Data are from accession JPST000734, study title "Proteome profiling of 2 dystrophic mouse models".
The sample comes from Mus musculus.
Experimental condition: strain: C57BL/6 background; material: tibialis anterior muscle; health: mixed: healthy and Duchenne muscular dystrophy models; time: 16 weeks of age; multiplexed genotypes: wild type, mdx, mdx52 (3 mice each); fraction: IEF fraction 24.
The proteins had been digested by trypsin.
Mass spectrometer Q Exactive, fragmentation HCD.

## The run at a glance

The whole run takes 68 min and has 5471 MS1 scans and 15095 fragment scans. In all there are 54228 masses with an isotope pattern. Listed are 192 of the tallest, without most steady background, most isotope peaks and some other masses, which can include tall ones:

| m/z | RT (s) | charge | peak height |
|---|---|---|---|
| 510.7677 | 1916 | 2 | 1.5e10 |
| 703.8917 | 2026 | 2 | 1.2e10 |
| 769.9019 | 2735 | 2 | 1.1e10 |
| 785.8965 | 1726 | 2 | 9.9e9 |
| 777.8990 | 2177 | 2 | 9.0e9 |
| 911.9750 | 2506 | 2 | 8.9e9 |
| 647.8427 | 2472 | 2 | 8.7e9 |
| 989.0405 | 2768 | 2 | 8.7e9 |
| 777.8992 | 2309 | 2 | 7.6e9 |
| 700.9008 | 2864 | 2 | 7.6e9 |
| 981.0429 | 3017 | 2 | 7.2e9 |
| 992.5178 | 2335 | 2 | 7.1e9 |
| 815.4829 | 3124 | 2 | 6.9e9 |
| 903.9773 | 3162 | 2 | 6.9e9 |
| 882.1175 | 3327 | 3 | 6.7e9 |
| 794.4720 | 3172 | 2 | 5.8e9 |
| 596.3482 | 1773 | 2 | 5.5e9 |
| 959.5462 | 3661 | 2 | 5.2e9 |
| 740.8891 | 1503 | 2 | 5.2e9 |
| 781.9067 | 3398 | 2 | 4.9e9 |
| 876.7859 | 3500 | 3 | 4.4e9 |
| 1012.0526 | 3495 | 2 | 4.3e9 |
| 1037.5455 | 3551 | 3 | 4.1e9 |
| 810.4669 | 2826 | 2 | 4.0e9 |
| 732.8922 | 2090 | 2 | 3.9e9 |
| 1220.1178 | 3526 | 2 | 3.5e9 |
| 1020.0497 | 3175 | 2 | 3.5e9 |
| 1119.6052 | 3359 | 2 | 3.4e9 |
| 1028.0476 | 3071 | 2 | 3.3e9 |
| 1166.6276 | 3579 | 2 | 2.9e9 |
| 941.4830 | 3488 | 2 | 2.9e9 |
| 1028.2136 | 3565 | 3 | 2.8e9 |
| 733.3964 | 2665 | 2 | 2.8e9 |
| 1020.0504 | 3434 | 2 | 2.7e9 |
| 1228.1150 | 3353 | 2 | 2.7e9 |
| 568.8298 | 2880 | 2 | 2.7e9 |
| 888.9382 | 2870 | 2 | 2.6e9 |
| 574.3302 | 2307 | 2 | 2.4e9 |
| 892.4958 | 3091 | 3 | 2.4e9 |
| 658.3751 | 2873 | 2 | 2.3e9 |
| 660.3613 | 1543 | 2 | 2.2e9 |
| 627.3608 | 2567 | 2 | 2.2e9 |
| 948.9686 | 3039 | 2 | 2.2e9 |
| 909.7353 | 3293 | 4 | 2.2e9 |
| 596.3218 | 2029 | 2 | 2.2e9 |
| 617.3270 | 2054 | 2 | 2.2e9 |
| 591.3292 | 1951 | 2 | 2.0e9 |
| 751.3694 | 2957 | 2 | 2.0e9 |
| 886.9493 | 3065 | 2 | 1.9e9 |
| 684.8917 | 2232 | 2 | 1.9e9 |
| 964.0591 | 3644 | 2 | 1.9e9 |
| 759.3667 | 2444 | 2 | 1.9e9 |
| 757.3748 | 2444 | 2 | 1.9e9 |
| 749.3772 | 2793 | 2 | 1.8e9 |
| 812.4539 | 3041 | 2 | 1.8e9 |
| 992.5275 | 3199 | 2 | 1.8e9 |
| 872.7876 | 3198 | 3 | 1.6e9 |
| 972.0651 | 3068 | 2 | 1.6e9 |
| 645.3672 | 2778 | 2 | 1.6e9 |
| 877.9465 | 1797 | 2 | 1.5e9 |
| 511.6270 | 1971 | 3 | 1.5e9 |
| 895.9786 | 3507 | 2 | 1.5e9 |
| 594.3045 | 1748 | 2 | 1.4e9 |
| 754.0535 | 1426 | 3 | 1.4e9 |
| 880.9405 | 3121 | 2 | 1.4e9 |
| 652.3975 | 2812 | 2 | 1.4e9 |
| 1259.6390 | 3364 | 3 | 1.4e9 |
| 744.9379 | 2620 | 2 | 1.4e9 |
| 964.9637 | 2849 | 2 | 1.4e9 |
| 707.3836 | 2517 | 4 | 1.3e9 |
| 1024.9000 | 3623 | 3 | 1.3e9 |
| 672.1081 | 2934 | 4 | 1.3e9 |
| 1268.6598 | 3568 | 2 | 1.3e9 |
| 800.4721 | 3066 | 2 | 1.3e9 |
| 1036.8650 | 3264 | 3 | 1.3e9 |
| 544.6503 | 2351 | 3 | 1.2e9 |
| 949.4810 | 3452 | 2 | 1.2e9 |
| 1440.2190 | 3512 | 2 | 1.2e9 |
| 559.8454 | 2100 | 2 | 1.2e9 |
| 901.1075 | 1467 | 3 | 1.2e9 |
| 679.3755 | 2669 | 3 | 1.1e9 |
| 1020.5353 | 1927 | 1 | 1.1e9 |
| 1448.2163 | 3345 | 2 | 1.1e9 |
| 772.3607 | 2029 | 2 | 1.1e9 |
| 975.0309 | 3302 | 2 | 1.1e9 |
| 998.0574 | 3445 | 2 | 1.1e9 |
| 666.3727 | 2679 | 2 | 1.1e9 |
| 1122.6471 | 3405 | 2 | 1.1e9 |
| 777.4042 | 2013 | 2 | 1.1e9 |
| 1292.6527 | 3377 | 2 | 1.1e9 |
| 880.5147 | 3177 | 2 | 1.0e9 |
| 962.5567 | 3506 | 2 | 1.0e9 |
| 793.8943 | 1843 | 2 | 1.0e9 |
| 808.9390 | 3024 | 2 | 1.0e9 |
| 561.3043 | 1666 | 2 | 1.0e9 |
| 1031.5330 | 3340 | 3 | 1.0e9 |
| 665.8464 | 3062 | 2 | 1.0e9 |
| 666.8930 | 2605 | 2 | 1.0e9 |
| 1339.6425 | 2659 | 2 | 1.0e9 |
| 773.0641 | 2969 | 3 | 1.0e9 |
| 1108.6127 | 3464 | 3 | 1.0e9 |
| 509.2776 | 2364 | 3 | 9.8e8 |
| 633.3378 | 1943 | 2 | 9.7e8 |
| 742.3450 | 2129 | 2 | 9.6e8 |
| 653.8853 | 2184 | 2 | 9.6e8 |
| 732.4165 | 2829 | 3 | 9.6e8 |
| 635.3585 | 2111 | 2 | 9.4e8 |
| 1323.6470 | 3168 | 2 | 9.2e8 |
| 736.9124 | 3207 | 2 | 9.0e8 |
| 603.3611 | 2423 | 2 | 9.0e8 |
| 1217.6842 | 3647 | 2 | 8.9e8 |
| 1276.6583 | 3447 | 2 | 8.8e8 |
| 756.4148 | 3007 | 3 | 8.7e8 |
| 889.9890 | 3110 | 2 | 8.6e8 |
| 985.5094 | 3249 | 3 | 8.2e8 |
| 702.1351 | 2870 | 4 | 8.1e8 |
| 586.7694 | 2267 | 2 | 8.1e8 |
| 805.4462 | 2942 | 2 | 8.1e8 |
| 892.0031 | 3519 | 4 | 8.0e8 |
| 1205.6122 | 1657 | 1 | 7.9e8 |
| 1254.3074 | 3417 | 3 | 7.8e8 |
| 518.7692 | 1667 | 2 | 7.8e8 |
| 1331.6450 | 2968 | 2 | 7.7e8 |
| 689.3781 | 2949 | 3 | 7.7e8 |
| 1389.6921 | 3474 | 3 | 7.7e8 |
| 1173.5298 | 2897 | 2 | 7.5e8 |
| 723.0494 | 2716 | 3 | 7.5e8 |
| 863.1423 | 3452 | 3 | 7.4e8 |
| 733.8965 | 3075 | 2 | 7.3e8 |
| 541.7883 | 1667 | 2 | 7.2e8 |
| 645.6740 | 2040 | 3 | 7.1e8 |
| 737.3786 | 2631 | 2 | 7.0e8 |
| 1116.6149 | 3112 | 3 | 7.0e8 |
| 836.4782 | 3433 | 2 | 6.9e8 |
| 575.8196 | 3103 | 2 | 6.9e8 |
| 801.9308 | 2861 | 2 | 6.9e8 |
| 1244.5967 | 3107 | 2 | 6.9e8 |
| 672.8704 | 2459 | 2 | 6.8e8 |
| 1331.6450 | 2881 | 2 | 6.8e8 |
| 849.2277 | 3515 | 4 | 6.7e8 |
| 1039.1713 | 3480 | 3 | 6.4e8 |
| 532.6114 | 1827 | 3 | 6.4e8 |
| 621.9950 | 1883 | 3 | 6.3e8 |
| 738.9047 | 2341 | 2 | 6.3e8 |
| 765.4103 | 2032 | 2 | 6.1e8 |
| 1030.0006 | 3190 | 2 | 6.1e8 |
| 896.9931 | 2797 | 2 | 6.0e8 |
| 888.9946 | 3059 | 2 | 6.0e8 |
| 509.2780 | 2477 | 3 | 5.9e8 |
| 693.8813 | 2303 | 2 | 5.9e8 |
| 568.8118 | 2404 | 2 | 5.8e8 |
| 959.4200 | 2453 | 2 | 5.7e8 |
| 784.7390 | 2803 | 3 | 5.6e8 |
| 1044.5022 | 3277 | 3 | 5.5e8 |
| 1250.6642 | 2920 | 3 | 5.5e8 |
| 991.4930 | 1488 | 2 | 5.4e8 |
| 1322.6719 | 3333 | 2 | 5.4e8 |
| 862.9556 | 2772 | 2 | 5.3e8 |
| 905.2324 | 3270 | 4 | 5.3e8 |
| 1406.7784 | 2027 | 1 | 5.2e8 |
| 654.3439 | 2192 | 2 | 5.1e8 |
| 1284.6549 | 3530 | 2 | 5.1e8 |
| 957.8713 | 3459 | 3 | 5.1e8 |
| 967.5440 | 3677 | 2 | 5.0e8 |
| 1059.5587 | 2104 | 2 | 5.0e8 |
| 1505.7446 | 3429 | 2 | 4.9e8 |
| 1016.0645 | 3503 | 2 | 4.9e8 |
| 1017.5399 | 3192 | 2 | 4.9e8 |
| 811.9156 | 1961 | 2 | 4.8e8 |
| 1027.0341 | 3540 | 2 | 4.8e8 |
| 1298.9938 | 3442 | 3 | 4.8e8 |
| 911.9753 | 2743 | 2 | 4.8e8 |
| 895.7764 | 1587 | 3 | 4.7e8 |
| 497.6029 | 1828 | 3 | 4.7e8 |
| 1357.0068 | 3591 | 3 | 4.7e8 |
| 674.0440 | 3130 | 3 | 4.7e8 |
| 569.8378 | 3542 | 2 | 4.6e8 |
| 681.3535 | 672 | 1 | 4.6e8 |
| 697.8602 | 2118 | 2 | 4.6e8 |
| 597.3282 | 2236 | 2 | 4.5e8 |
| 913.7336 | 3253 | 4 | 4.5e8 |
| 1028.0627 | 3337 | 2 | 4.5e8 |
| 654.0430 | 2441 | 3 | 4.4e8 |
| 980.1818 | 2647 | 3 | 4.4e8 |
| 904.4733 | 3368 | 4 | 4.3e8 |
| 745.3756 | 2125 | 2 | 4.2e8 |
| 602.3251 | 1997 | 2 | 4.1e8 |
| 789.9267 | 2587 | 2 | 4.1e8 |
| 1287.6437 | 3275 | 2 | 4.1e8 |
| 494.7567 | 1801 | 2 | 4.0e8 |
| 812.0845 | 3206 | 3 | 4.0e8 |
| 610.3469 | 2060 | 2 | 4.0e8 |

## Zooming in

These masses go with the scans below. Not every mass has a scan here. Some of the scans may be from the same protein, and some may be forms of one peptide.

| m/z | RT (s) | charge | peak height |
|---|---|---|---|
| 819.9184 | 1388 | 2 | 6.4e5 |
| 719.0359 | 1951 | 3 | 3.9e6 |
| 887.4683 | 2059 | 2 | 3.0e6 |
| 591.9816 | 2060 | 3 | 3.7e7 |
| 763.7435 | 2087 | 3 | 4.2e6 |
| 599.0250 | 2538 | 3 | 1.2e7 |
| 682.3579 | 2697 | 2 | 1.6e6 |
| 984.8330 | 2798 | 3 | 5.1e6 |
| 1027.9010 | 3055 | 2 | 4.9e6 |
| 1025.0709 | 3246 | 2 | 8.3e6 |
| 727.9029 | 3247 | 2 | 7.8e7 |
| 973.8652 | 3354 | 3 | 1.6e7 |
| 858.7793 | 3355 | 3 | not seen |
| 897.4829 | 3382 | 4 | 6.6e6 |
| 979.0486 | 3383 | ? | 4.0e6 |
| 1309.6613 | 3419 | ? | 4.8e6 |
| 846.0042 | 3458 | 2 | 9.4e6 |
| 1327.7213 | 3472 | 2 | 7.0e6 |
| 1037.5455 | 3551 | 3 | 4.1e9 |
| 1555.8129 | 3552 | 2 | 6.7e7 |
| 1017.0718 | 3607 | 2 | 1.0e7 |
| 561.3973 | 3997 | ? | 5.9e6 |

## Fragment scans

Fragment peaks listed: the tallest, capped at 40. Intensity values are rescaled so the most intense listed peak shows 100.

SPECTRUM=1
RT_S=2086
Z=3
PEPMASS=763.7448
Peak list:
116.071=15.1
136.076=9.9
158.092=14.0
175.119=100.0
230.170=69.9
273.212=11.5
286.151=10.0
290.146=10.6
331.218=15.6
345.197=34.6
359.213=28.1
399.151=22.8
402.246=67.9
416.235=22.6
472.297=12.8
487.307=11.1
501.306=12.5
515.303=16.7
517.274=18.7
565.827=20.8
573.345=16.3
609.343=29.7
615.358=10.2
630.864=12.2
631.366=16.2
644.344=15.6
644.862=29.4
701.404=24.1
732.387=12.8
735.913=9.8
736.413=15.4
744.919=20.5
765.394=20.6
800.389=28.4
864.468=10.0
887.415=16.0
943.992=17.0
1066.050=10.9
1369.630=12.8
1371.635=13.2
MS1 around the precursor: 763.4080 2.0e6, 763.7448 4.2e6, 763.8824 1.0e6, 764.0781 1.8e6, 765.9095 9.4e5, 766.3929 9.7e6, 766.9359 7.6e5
Matches:
- [TMT6plex]-DAVEK[TMT6plex]ESALSPGEDVQR isolated at M+1, 0.99
From: Procollagen C-endopeptidase enhancer 1 (Pcolce, Q61398)
Ions assigned: {"175.119": "y1", "402.246": "y3", "517.274": "y4", "800.389": "y7", "887.415": "y8", "345.197": "b1", "416.235": "b2", "515.303": "b3", "644.344": "b4", "501.306": "b5(2+)", "565.827": "b6(2+)", "609.343": "b7(2+)", "644.862": "b8(2+)", "701.404": "b9(2+)", "744.919": "b10(2+)", "943.992": "b14(2+)", "158.092": "y1-NH3", "286.151": "y2-NH3", "735.913": "b10-H2O(2+)", "736.413": "b10-NH3(2+)", "487.307": "a3", "399.151": "internal PGED", "230.170": "cleaved tag"}

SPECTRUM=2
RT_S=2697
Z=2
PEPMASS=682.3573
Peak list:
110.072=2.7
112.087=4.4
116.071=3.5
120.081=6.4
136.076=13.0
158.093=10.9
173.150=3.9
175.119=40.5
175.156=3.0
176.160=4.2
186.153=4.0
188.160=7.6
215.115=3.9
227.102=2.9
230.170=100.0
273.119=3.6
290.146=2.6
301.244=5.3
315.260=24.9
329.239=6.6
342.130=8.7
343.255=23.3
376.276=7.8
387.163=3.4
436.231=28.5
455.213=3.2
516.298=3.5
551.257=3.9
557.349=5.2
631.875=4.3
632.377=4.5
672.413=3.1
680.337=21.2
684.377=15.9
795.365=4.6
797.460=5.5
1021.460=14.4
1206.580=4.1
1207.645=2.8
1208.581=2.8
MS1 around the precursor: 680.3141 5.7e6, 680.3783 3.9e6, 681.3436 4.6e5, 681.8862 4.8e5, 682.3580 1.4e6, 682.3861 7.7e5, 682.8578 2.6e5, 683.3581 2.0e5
Matches:
- [TMT6plex]-LPEDLYNDR, 0.99
From: Cytochrome b-c1 complex subunit 7 (Uqcrb, Q9D855)
Ions assigned: {"175.119": "y1", "290.146": "y2", "680.337": "y5", "795.365": "y6", "1021.460": "y8", "343.255": "b1", "684.377": "b4", "797.460": "b5", "158.093": "y1-NH3", "273.119": "y2-NH3", "387.163": "y3-NH3", "315.260": "a1", "227.102": "internal PE", "342.130": "internal PED", "455.213": "internal PEDL", "112.087": "imm R-NH3", "136.076": "imm Y", "230.170": "cleaved tag"}

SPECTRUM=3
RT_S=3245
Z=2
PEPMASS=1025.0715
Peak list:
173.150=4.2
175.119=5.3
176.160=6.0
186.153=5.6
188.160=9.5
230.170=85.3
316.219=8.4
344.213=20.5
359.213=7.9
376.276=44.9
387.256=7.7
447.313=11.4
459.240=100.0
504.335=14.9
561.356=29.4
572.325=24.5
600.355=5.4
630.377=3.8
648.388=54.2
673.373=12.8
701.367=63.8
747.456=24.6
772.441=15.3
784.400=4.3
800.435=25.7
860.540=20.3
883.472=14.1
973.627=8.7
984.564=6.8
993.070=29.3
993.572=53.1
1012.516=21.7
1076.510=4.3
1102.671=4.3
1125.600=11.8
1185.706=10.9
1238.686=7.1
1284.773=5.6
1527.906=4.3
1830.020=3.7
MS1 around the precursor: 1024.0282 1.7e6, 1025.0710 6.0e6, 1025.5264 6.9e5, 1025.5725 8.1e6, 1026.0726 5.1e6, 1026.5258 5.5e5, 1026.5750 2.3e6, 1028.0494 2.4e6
Matches:
- [TMT6plex]-NDLEVM[Oxidation]EILVSGGAK[TMT6plex], 0.99
From: Ankyrin repeat and SOCS box protein 2 (Asb2, Q8K0L0)
Ions assigned: {"376.276": "y1", "447.313": "y2", "504.335": "y3", "561.356": "y4", "648.388": "y5", "747.456": "y6", "860.540": "y7", "973.627": "y8", "1102.671": "y9", "344.213": "b1", "459.240": "b2", "572.325": "b3", "701.367": "b4", "800.435": "b5", "1076.510": "b7", "630.377": "y5-H2O", "1185.706": "y10-CH4SO", "1284.773": "y11-CH4SO", "883.472": "b6-CH4SO", "1012.516": "b7-CH4SO", "1125.600": "b8-CH4SO", "1238.686": "b9-CH4SO", "316.219": "a1", "673.373": "a4", "772.441": "a5", "993.070": "parent-CH4SO(2+)", "230.170": "cleaved tag", "993.572": "parent-CH4SO(2+) iso1"}

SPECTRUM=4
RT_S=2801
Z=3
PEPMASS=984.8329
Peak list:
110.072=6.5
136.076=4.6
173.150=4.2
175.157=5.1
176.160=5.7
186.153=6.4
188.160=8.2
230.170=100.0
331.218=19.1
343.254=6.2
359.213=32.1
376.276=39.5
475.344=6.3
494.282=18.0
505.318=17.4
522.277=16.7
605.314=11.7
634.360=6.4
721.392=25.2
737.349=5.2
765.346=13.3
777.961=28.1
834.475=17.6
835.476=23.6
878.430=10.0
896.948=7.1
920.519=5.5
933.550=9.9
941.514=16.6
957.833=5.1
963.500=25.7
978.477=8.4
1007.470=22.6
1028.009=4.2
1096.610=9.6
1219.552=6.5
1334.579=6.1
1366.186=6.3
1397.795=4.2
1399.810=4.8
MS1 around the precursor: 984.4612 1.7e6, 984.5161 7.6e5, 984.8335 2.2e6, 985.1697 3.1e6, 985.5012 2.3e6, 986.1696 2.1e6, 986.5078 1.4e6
Matches:
- [TMT6plex]-EYM[Oxidation]C[Carbamidomethyl]IEPDDTK[TMT6plex]YVISEEK[TMT6plex], 0.99
From: Isoform 3 of Titin (Ttn, A2ASS6-3) (or a close relative)
Ions assigned: {"376.276": "y1", "505.318": "y2", "634.360": "y3", "721.392": "y4", "834.475": "y5", "933.550": "y6", "1096.610": "y7", "777.961": "y9(2+)", "835.476": "y10(2+)", "941.514": "y12(2+)", "359.213": "b1", "522.277": "b2", "605.314": "b3-CH4SO", "765.346": "b4-CH4SO", "878.430": "b5-CH4SO", "1007.470": "b6-CH4SO", "1219.552": "b8-CH4SO", "1334.579": "b9-CH4SO", "331.218": "a1", "494.282": "a2", "963.500": "parent-CH4SO(3+)", "136.076": "imm Y", "230.170": "cleaved tag"}

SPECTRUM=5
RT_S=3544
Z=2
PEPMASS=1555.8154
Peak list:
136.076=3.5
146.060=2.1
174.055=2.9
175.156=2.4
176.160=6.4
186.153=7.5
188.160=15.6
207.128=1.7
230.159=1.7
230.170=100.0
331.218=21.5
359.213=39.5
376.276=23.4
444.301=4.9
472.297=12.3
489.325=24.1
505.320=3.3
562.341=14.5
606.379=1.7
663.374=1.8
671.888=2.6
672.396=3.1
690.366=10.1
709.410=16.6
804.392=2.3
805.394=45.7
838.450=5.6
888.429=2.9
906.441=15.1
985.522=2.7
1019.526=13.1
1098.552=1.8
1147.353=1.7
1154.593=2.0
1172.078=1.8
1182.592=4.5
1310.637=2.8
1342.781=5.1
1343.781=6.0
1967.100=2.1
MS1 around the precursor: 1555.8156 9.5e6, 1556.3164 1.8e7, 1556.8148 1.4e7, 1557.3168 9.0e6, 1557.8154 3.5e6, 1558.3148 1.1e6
Matches:
- [TMT6plex]-ELW[Dioxidation]DTLYQLETDK[TMT6plex]FEFGEK[TMT6plex], 0.90
From: Troponin T, fast skeletal muscle (Tnnt3, Q9QZ47)
Ions assigned: {"376.276": "y1", "505.320": "y2", "562.341": "y3", "709.410": "y4", "838.450": "y5", "985.522": "y6", "1342.781": "y7", "359.213": "b1", "472.297": "b2", "690.366": "b3", "805.394": "b4", "906.441": "b5", "1019.526": "b6", "1182.592": "b7", "1310.637": "b8", "888.429": "b5-H2O", "331.218": "a1", "444.301": "a2", "1154.593": "a7", "136.076": "imm Y", "230.170": "cleaved tag", "1343.781": "y7 iso1"}

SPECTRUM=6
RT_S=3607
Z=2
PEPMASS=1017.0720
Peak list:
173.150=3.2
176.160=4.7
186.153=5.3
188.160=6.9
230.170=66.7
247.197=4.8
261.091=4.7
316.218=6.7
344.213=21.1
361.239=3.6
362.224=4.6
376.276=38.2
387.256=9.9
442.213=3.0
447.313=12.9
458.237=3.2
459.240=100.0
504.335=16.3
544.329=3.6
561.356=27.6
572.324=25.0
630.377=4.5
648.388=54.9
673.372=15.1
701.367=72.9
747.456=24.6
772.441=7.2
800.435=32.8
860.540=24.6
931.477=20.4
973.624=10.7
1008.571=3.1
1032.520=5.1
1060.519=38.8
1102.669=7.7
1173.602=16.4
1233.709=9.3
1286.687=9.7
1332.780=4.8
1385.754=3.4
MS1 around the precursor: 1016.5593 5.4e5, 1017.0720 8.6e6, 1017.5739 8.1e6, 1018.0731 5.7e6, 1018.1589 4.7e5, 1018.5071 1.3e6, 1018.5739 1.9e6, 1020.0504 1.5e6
Against scan 3, the neutral mass is about 16.00 Da lighter. Recurring here: scan 3's y2, y3, y4, y5, y6, y7, y8 and y9. Moved by the same mass: scan 3's b7 to 1060.519.
Matches:
- [TMT6plex]-NDLEVMEILVSGGAK[TMT6plex], 0.99
From: Ankyrin repeat and SOCS box protein 2 (Asb2, Q8K0L0)
Ions assigned: {"376.276": "y1", "447.313": "y2", "504.335": "y3", "561.356": "y4", "648.388": "y5", "747.456": "y6", "860.540": "y7", "973.624": "y8", "1102.669": "y9", "1233.709": "y10", "1332.780": "y11", "344.213": "b1", "459.240": "b2", "572.324": "b3", "701.367": "b4", "800.435": "b5", "931.477": "b6", "1060.519": "b7", "1173.602": "b8", "1286.687": "b9", "1385.754": "b10", "630.377": "y5-H2O", "442.213": "b2-NH3", "316.218": "a1", "544.329": "a3", "673.372": "a4", "772.441": "a5", "1032.520": "a7", "261.091": "internal ME", "230.170": "cleaved tag"}

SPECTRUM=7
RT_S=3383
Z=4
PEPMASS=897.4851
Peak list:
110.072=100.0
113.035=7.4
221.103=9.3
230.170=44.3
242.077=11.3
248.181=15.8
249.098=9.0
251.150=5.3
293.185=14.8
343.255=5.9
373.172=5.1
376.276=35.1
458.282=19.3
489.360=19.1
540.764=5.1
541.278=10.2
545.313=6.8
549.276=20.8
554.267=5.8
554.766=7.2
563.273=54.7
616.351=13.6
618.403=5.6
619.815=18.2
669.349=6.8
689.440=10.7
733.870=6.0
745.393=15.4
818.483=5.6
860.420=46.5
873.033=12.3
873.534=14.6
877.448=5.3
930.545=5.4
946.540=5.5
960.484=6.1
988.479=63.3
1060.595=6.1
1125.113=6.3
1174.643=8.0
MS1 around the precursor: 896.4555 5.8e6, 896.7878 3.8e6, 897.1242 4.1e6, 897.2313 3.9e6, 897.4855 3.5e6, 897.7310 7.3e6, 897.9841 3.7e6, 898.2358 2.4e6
Matches:
- [TMT6plex]-LDSAEDQHLVEMEDTLNK[TMT6plex]LQEAEIK[TMT6plex] isolated at M+1, 0.90
From: CAP-Gly domain-containing linker protein 1 (Clip1, Q922J3)
Ions assigned: {"376.276": "y1", "489.360": "y2", "618.403": "y3", "689.440": "y4", "818.483": "y5", "946.540": "y6", "873.033": "y11(2+)", "930.545": "y12(2+)", "1060.595": "y14(2+)", "1125.113": "y15(2+)", "1174.643": "y16(2+)", "343.255": "b1", "458.282": "b2", "545.313": "b3", "616.351": "b4", "745.393": "b5", "860.420": "b6", "988.479": "b7", "563.273": "b8(2+)", "619.815": "b9(2+)", "669.349": "b10(2+)", "733.870": "b11(2+)", "554.267": "b8-H2O(2+)", "960.484": "a7", "251.150": "internal HL", "110.072": "imm H", "230.170": "cleaved tag", "554.766": "b8-H2O(2+) iso1", "873.534": "y11(2+) iso1"}

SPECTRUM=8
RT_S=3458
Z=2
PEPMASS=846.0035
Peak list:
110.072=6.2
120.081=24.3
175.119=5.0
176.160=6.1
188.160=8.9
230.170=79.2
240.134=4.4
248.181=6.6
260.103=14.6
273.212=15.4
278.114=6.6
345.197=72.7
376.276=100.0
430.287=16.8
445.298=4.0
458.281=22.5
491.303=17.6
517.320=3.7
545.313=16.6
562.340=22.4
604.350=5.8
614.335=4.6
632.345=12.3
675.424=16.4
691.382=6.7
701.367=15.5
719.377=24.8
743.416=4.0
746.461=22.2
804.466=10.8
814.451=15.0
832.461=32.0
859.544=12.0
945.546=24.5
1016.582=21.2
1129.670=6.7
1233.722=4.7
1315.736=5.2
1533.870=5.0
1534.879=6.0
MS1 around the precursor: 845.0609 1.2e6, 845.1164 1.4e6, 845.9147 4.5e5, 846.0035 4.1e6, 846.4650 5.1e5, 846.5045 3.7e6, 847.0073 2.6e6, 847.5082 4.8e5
Matches:
- [TMT6plex]-DISSSLIALADK[TMT6plex], 0.99
From: Metastasis-associated protein MTA1 (Mta1, Q8K4B0)
Ions assigned: {"376.276": "y1", "491.303": "y2", "562.340": "y3", "675.424": "y4", "746.461": "y5", "859.544": "y6", "1233.722": "y10", "345.197": "b1", "458.281": "b2", "545.313": "b3", "632.345": "b4", "719.377": "b5", "832.461": "b6", "945.546": "b7", "1016.582": "b8", "1129.670": "b9", "1315.736": "b11", "614.335": "b4-H2O", "701.367": "b5-H2O", "814.451": "b6-H2O", "430.287": "a2", "517.320": "a3", "604.350": "a4", "691.382": "a5", "804.466": "a6", "230.170": "cleaved tag"}

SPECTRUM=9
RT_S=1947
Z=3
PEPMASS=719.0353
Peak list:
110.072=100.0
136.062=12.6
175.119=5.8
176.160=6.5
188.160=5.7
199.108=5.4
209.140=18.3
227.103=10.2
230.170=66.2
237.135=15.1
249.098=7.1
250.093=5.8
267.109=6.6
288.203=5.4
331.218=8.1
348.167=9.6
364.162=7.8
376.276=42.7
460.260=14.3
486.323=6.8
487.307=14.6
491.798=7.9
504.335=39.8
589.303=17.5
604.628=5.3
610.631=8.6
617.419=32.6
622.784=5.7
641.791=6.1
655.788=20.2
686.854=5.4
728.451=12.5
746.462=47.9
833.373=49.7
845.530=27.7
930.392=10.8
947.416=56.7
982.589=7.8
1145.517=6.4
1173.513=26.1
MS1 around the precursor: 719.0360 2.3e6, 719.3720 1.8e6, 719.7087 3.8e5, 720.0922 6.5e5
Matches:
- [TMT6plex]-TEEEDNPEHVEIQK[TMT6plex], 0.99
From: U3 small nucleolar ribonucleoprotein protein MPP10 (Mphosph10, Q810V0)
Ions assigned: {"376.276": "y1", "504.335": "y2", "617.419": "y3", "746.462": "y4", "845.530": "y5", "982.589": "y6", "491.798": "y6(2+)", "331.218": "b1", "460.260": "b2", "589.303": "b3", "833.373": "b5", "947.416": "b6", "1173.513": "b8", "655.788": "b9(2+)", "486.323": "y2-H2O", "487.307": "y2-NH3", "728.451": "y4-H2O", "930.392": "b6-NH3", "1145.517": "a8", "199.108": "internal PE-CO", "209.140": "internal HV-CO", "227.103": "internal PE", "237.135": "internal HV", "249.098": "internal EH-H2O", "267.109": "internal EH", "364.162": "internal PEH", "110.072": "imm H", "230.170": "cleaved tag"}

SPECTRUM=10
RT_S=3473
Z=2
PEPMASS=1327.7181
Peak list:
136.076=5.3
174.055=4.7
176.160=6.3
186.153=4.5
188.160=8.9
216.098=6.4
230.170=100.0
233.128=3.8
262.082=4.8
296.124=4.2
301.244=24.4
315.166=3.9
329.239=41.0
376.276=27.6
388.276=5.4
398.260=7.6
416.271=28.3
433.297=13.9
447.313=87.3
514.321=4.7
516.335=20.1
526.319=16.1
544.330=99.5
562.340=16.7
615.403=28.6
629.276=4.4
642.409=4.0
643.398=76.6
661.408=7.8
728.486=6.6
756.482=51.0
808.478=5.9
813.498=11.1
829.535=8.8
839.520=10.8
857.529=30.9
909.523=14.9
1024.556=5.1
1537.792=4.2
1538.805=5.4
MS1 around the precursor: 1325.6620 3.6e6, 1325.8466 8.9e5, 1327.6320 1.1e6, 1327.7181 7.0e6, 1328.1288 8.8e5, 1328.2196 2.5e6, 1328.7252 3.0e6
Matches:
- [TMT6plex]-VSQVLTPYPSESLDTFVDAK[TMT6plex], 0.99
From: Isoform 3 of Titin (Ttn, A2ASS6-3)
Ions assigned: {"376.276": "y1", "447.313": "y2", "562.340": "y3", "661.408": "y4", "808.478": "y5", "909.523": "y6", "1024.556": "y7", "1537.792": "y12", "329.239": "b1", "416.271": "b2", "544.330": "b3", "643.398": "b4", "756.482": "b5", "857.529": "b6", "398.260": "b2-H2O", "526.319": "b3-H2O", "839.520": "b6-H2O", "301.244": "a1", "388.276": "a2", "516.335": "a3", "615.403": "a4", "728.486": "a5", "829.535": "a6", "216.098": "internal SQ", "315.166": "internal SQV", "629.276": "internal PSESLD", "136.076": "imm Y", "230.170": "cleaved tag", "1538.805": "y12 iso1"}

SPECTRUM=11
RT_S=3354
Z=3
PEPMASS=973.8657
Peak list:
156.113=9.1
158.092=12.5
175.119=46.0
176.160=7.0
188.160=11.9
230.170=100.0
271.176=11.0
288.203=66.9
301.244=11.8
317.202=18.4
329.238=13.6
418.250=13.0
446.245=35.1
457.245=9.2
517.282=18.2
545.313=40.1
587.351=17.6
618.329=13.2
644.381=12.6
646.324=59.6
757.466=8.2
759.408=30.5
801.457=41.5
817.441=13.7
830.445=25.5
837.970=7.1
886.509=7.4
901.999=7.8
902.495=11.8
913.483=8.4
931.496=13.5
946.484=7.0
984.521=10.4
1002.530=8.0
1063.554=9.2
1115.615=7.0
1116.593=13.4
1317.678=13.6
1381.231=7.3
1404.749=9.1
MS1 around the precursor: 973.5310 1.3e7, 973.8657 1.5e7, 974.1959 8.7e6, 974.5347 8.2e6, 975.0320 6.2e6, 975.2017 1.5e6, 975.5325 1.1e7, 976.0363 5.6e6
Matches:
- [TMT6plex]-SEAELATALSDK[TMT6plex]QGLETEVAELR isolated at M+1, 0.90
Ions assigned: {"175.119": "y1", "288.203": "y2", "587.351": "y5", "817.441": "y7", "946.484": "y8", "1116.593": "y10", "801.457": "y12(2+)", "317.202": "b1", "446.245": "b2", "517.282": "b3", "646.324": "b4", "759.408": "b5", "830.445": "b6", "931.496": "b7", "1002.530": "b8", "1115.615": "b9", "1317.678": "b11", "837.970": "b12(2+)", "901.999": "b13(2+)", "158.092": "y1-NH3", "271.176": "y2-NH3", "913.483": "b7-H2O", "984.521": "b8-H2O", "418.250": "a2", "618.329": "a4", "230.170": "cleaved tag", "902.495": "b13(2+) iso1"}

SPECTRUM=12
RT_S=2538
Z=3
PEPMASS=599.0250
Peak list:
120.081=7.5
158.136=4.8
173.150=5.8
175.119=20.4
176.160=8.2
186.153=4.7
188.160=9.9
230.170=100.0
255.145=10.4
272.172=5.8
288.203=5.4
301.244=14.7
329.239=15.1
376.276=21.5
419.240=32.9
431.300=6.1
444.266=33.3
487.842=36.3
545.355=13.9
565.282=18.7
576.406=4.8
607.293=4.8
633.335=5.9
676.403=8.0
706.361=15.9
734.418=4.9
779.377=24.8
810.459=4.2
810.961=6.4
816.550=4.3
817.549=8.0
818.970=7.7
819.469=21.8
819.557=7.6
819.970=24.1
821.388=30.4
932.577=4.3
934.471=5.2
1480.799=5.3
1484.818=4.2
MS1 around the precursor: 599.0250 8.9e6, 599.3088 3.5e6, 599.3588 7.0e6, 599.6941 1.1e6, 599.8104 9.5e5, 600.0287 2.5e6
Matches:
- [TMT6plex]-VDFDDIQK[TMT6plex]K[TMT6plex], 0.99
From: Troponin T, fast skeletal muscle (Tnnt3, Q9QZ47)
Ions assigned: {"376.276": "y1", "431.300": "y3(2+)", "487.842": "y4(2+)", "545.355": "y5(2+)", "676.403": "y7(2+)", "329.239": "b1", "444.266": "b2", "706.361": "b4", "821.388": "b5", "934.471": "b6", "301.244": "a1", "120.081": "imm F", "230.170": "cleaved tag"}

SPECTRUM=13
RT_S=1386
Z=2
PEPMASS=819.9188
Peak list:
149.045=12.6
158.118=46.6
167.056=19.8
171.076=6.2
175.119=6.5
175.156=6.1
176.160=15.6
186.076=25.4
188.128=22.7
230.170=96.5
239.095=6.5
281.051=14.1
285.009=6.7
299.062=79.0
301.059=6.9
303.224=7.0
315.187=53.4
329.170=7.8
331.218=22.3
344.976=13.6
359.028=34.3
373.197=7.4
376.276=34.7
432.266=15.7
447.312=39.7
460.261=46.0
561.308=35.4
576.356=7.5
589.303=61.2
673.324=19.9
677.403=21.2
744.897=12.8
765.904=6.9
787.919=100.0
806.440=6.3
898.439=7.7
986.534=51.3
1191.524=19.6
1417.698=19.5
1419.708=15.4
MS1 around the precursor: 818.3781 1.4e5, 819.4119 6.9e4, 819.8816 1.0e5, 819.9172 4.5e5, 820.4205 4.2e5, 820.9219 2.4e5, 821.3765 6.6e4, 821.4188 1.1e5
Matches:
- [TMT6plex]-TEEPM[Oxidation]ETEAK[TMT6plex], 0.99
From: Chromodomain-helicase-DNA-binding protein 4 (Chd4, Q6PDQ2)
Ions assigned: {"376.276": "y1", "447.312": "y2", "576.356": "y3", "677.403": "y4", "806.440": "y5", "331.218": "b1", "460.261": "b2", "589.303": "b3", "986.534": "y7-CH4SO", "898.439": "b6-CH4SO", "303.224": "a1", "432.266": "a2", "561.308": "a3", "787.919": "parent-CH4SO(2+)", "230.170": "cleaved tag"}

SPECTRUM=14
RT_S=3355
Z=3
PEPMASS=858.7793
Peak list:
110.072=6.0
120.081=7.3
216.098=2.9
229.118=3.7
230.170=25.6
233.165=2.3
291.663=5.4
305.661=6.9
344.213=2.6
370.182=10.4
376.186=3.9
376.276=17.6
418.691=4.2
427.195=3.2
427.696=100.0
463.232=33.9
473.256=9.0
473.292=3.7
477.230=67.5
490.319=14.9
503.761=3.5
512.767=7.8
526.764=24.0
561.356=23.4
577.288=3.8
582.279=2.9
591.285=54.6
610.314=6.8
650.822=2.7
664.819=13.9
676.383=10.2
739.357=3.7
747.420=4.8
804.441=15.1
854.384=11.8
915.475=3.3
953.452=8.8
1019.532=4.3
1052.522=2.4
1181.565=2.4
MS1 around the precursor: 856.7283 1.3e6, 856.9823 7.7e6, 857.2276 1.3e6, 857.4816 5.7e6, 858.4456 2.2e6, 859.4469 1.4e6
Matches:
- [TMT6plex]-NEHEDVVEFLLSQGADANK[TMT6plex] isolated at M+1, 0.99
From: Ankyrin repeat and SOCS box protein 2 (Asb2, Q8K0L0)
Ions assigned: {"376.276": "y1", "490.319": "y2", "561.356": "y3", "676.383": "y4", "747.420": "y5", "804.441": "y6", "1019.532": "y8", "344.213": "b1", "473.256": "b2", "610.314": "b3", "305.661": "b3(2+)", "739.357": "b4", "370.182": "b4(2+)", "854.384": "b5", "427.696": "b5(2+)", "953.452": "b6", "477.230": "b6(2+)", "1052.522": "b7", "526.764": "b7(2+)", "1181.565": "b8", "591.285": "b8(2+)", "664.819": "b9(2+)", "473.292": "y2-NH3", "915.475": "y7-NH3", "418.691": "b5-H2O(2+)", "582.279": "b8-H2O(2+)", "216.098": "internal SQ", "229.118": "internal VE", "376.186": "internal VEF", "110.072": "imm H", "120.081": "imm F", "230.170": "cleaved tag"}

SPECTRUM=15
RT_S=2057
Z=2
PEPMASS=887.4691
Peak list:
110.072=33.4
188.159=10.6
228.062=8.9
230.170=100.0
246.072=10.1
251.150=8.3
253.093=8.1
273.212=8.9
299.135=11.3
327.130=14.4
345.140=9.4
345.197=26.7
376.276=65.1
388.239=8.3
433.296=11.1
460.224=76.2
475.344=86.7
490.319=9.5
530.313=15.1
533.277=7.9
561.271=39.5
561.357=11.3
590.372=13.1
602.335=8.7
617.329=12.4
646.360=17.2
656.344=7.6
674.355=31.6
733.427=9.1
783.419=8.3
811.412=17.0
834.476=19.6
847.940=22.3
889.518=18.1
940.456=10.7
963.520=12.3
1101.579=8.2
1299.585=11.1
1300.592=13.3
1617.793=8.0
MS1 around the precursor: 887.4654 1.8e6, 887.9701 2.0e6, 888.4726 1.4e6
Matches:
- [TMT6plex]-DDTLHETE[Methyl]DVK[TMT6plex], 0.90
From: Cytochrome b-c1 complex subunit 7 (Uqcrb, Q9D855)
Ions assigned: {"376.276": "y1", "475.344": "y2", "590.372": "y3", "733.427": "y4", "834.476": "y5", "963.520": "y6", "345.197": "b1", "460.224": "b2", "561.271": "b3", "674.355": "b4", "811.412": "b5", "940.456": "b6", "1299.585": "b9", "656.344": "b4-H2O", "533.277": "a3", "646.360": "a4", "783.419": "a5", "251.150": "internal LH", "110.072": "imm H", "230.170": "cleaved tag", "1300.592": "b9 iso1"}

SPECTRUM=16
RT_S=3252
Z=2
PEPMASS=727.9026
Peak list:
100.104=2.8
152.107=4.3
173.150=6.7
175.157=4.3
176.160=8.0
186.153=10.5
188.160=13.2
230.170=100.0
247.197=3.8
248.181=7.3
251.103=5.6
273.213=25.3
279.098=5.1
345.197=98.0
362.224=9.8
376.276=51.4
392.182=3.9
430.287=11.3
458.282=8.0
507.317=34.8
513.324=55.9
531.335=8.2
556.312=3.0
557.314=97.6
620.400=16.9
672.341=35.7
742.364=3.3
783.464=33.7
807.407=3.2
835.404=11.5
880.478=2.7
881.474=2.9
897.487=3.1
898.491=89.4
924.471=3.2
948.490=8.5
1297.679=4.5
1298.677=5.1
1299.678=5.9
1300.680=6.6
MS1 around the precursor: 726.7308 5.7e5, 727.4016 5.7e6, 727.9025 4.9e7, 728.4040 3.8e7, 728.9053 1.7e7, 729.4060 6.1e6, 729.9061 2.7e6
Matches:
- [TMT6plex]-DITYEPMK[TMT6plex], 0.90
From: BTB/POZ domain-containing protein KCTD19 (Kctd19, Q562E2)
Ions assigned: {"376.276": "y1", "507.317": "y2", "345.197": "b1", "458.282": "b2", "948.490": "b6", "430.287": "a2", "531.335": "a3", "230.170": "cleaved tag"}

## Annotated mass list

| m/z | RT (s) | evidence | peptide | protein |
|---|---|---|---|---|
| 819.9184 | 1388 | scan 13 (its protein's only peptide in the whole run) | [TMT6plex]-TEEPM[Oxidation]ETEAK[TMT6plex] | Chd4 (rests on one peptide) |
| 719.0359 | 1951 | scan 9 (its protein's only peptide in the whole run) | [TMT6plex]-TEEEDNPEHVEIQK[TMT6plex] | Mphosph10 (rests on one peptide) |
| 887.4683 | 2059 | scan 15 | [TMT6plex]-DDTLHETE[Methyl]DVK[TMT6plex] | Uqcrb |
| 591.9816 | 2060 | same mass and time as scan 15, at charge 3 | [TMT6plex]-DDTLHETE[Methyl]DVK[TMT6plex] | Uqcrb |
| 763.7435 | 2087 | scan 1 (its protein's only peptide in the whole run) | [TMT6plex]-DAVEK[TMT6plex]ESALSPGEDVQR isolated at M+1 | Pcolce (rests on one peptide) |
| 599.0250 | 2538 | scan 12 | [TMT6plex]-VDFDDIQK[TMT6plex]K[TMT6plex] | Tnnt3 |
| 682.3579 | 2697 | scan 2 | [TMT6plex]-LPEDLYNDR | Uqcrb |
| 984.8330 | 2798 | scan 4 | [TMT6plex]-EYM[Oxidation]C[Carbamidomethyl]IEPDDTK[TMT6plex]YVISEEK[TMT6plex] | Ttn (or a close relative) |
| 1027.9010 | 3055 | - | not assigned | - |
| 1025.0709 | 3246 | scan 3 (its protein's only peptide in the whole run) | [TMT6plex]-NDLEVM[Oxidation]EILVSGGAK[TMT6plex] | Asb2 (rests on one peptide) |
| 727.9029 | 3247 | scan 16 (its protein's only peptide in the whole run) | [TMT6plex]-DITYEPMK[TMT6plex] | Kctd19 (rests on one peptide) |
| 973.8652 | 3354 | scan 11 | [TMT6plex]-SEAELATALSDK[TMT6plex]QGLETEVAELR isolated at M+1 | - |
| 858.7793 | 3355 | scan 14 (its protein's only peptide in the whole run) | [TMT6plex]-NEHEDVVEFLLSQGADANK[TMT6plex] isolated at M+1 | Asb2 (rests on one peptide) |
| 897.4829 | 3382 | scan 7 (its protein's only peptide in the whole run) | [TMT6plex]-LDSAEDQHLVEMEDTLNK[TMT6plex]LQEAEIK[TMT6plex] isolated at M+1 | Clip1 (rests on one peptide) |
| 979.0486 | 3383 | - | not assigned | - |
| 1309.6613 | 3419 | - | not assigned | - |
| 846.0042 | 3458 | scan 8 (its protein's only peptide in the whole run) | [TMT6plex]-DISSSLIALADK[TMT6plex] | Mta1 (rests on one peptide) |
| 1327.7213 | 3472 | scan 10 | [TMT6plex]-VSQVLTPYPSESLDTFVDAK[TMT6plex] | Ttn |
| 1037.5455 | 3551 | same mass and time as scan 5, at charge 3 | [TMT6plex]-ELW[Dioxidation]DTLYQLETDK[TMT6plex]FEFGEK[TMT6plex] | Tnnt3 |
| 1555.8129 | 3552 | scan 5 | [TMT6plex]-ELW[Dioxidation]DTLYQLETDK[TMT6plex]FEFGEK[TMT6plex] | Tnnt3 |
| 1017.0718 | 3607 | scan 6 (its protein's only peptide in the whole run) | [TMT6plex]-NDLEVMEILVSGGAK[TMT6plex] | Asb2 (rests on one peptide) |
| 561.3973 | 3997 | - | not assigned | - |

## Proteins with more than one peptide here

- Scans 2 and 15: 2 peptides of Cytochrome b-c1 complex subunit 7 (Uqcrb, Q9D855). These scans cover residues 35-45 and 51-59 of its 111 residues.
- Scans 3, 6 and 14: 2 peptides of Ankyrin repeat and SOCS box protein 2 (Asb2, Q8K0L0). These scans cover residues 249-263 and 314-332 of its 634 residues.
- Scans 4 and 10: 2 peptides of Isoform 3 of Titin (Ttn, A2ASS6-3). These scans cover residues 3831-3850 and 5320-5337 of its 5508 residues. 1 of the peptides could also come from a close relative.
- Scans 5 and 12: 2 peptides of Troponin T, fast skeletal muscle (Tnnt3, Q9QZ47). These scans cover residues 68-76 and 216-234 of its 272 residues.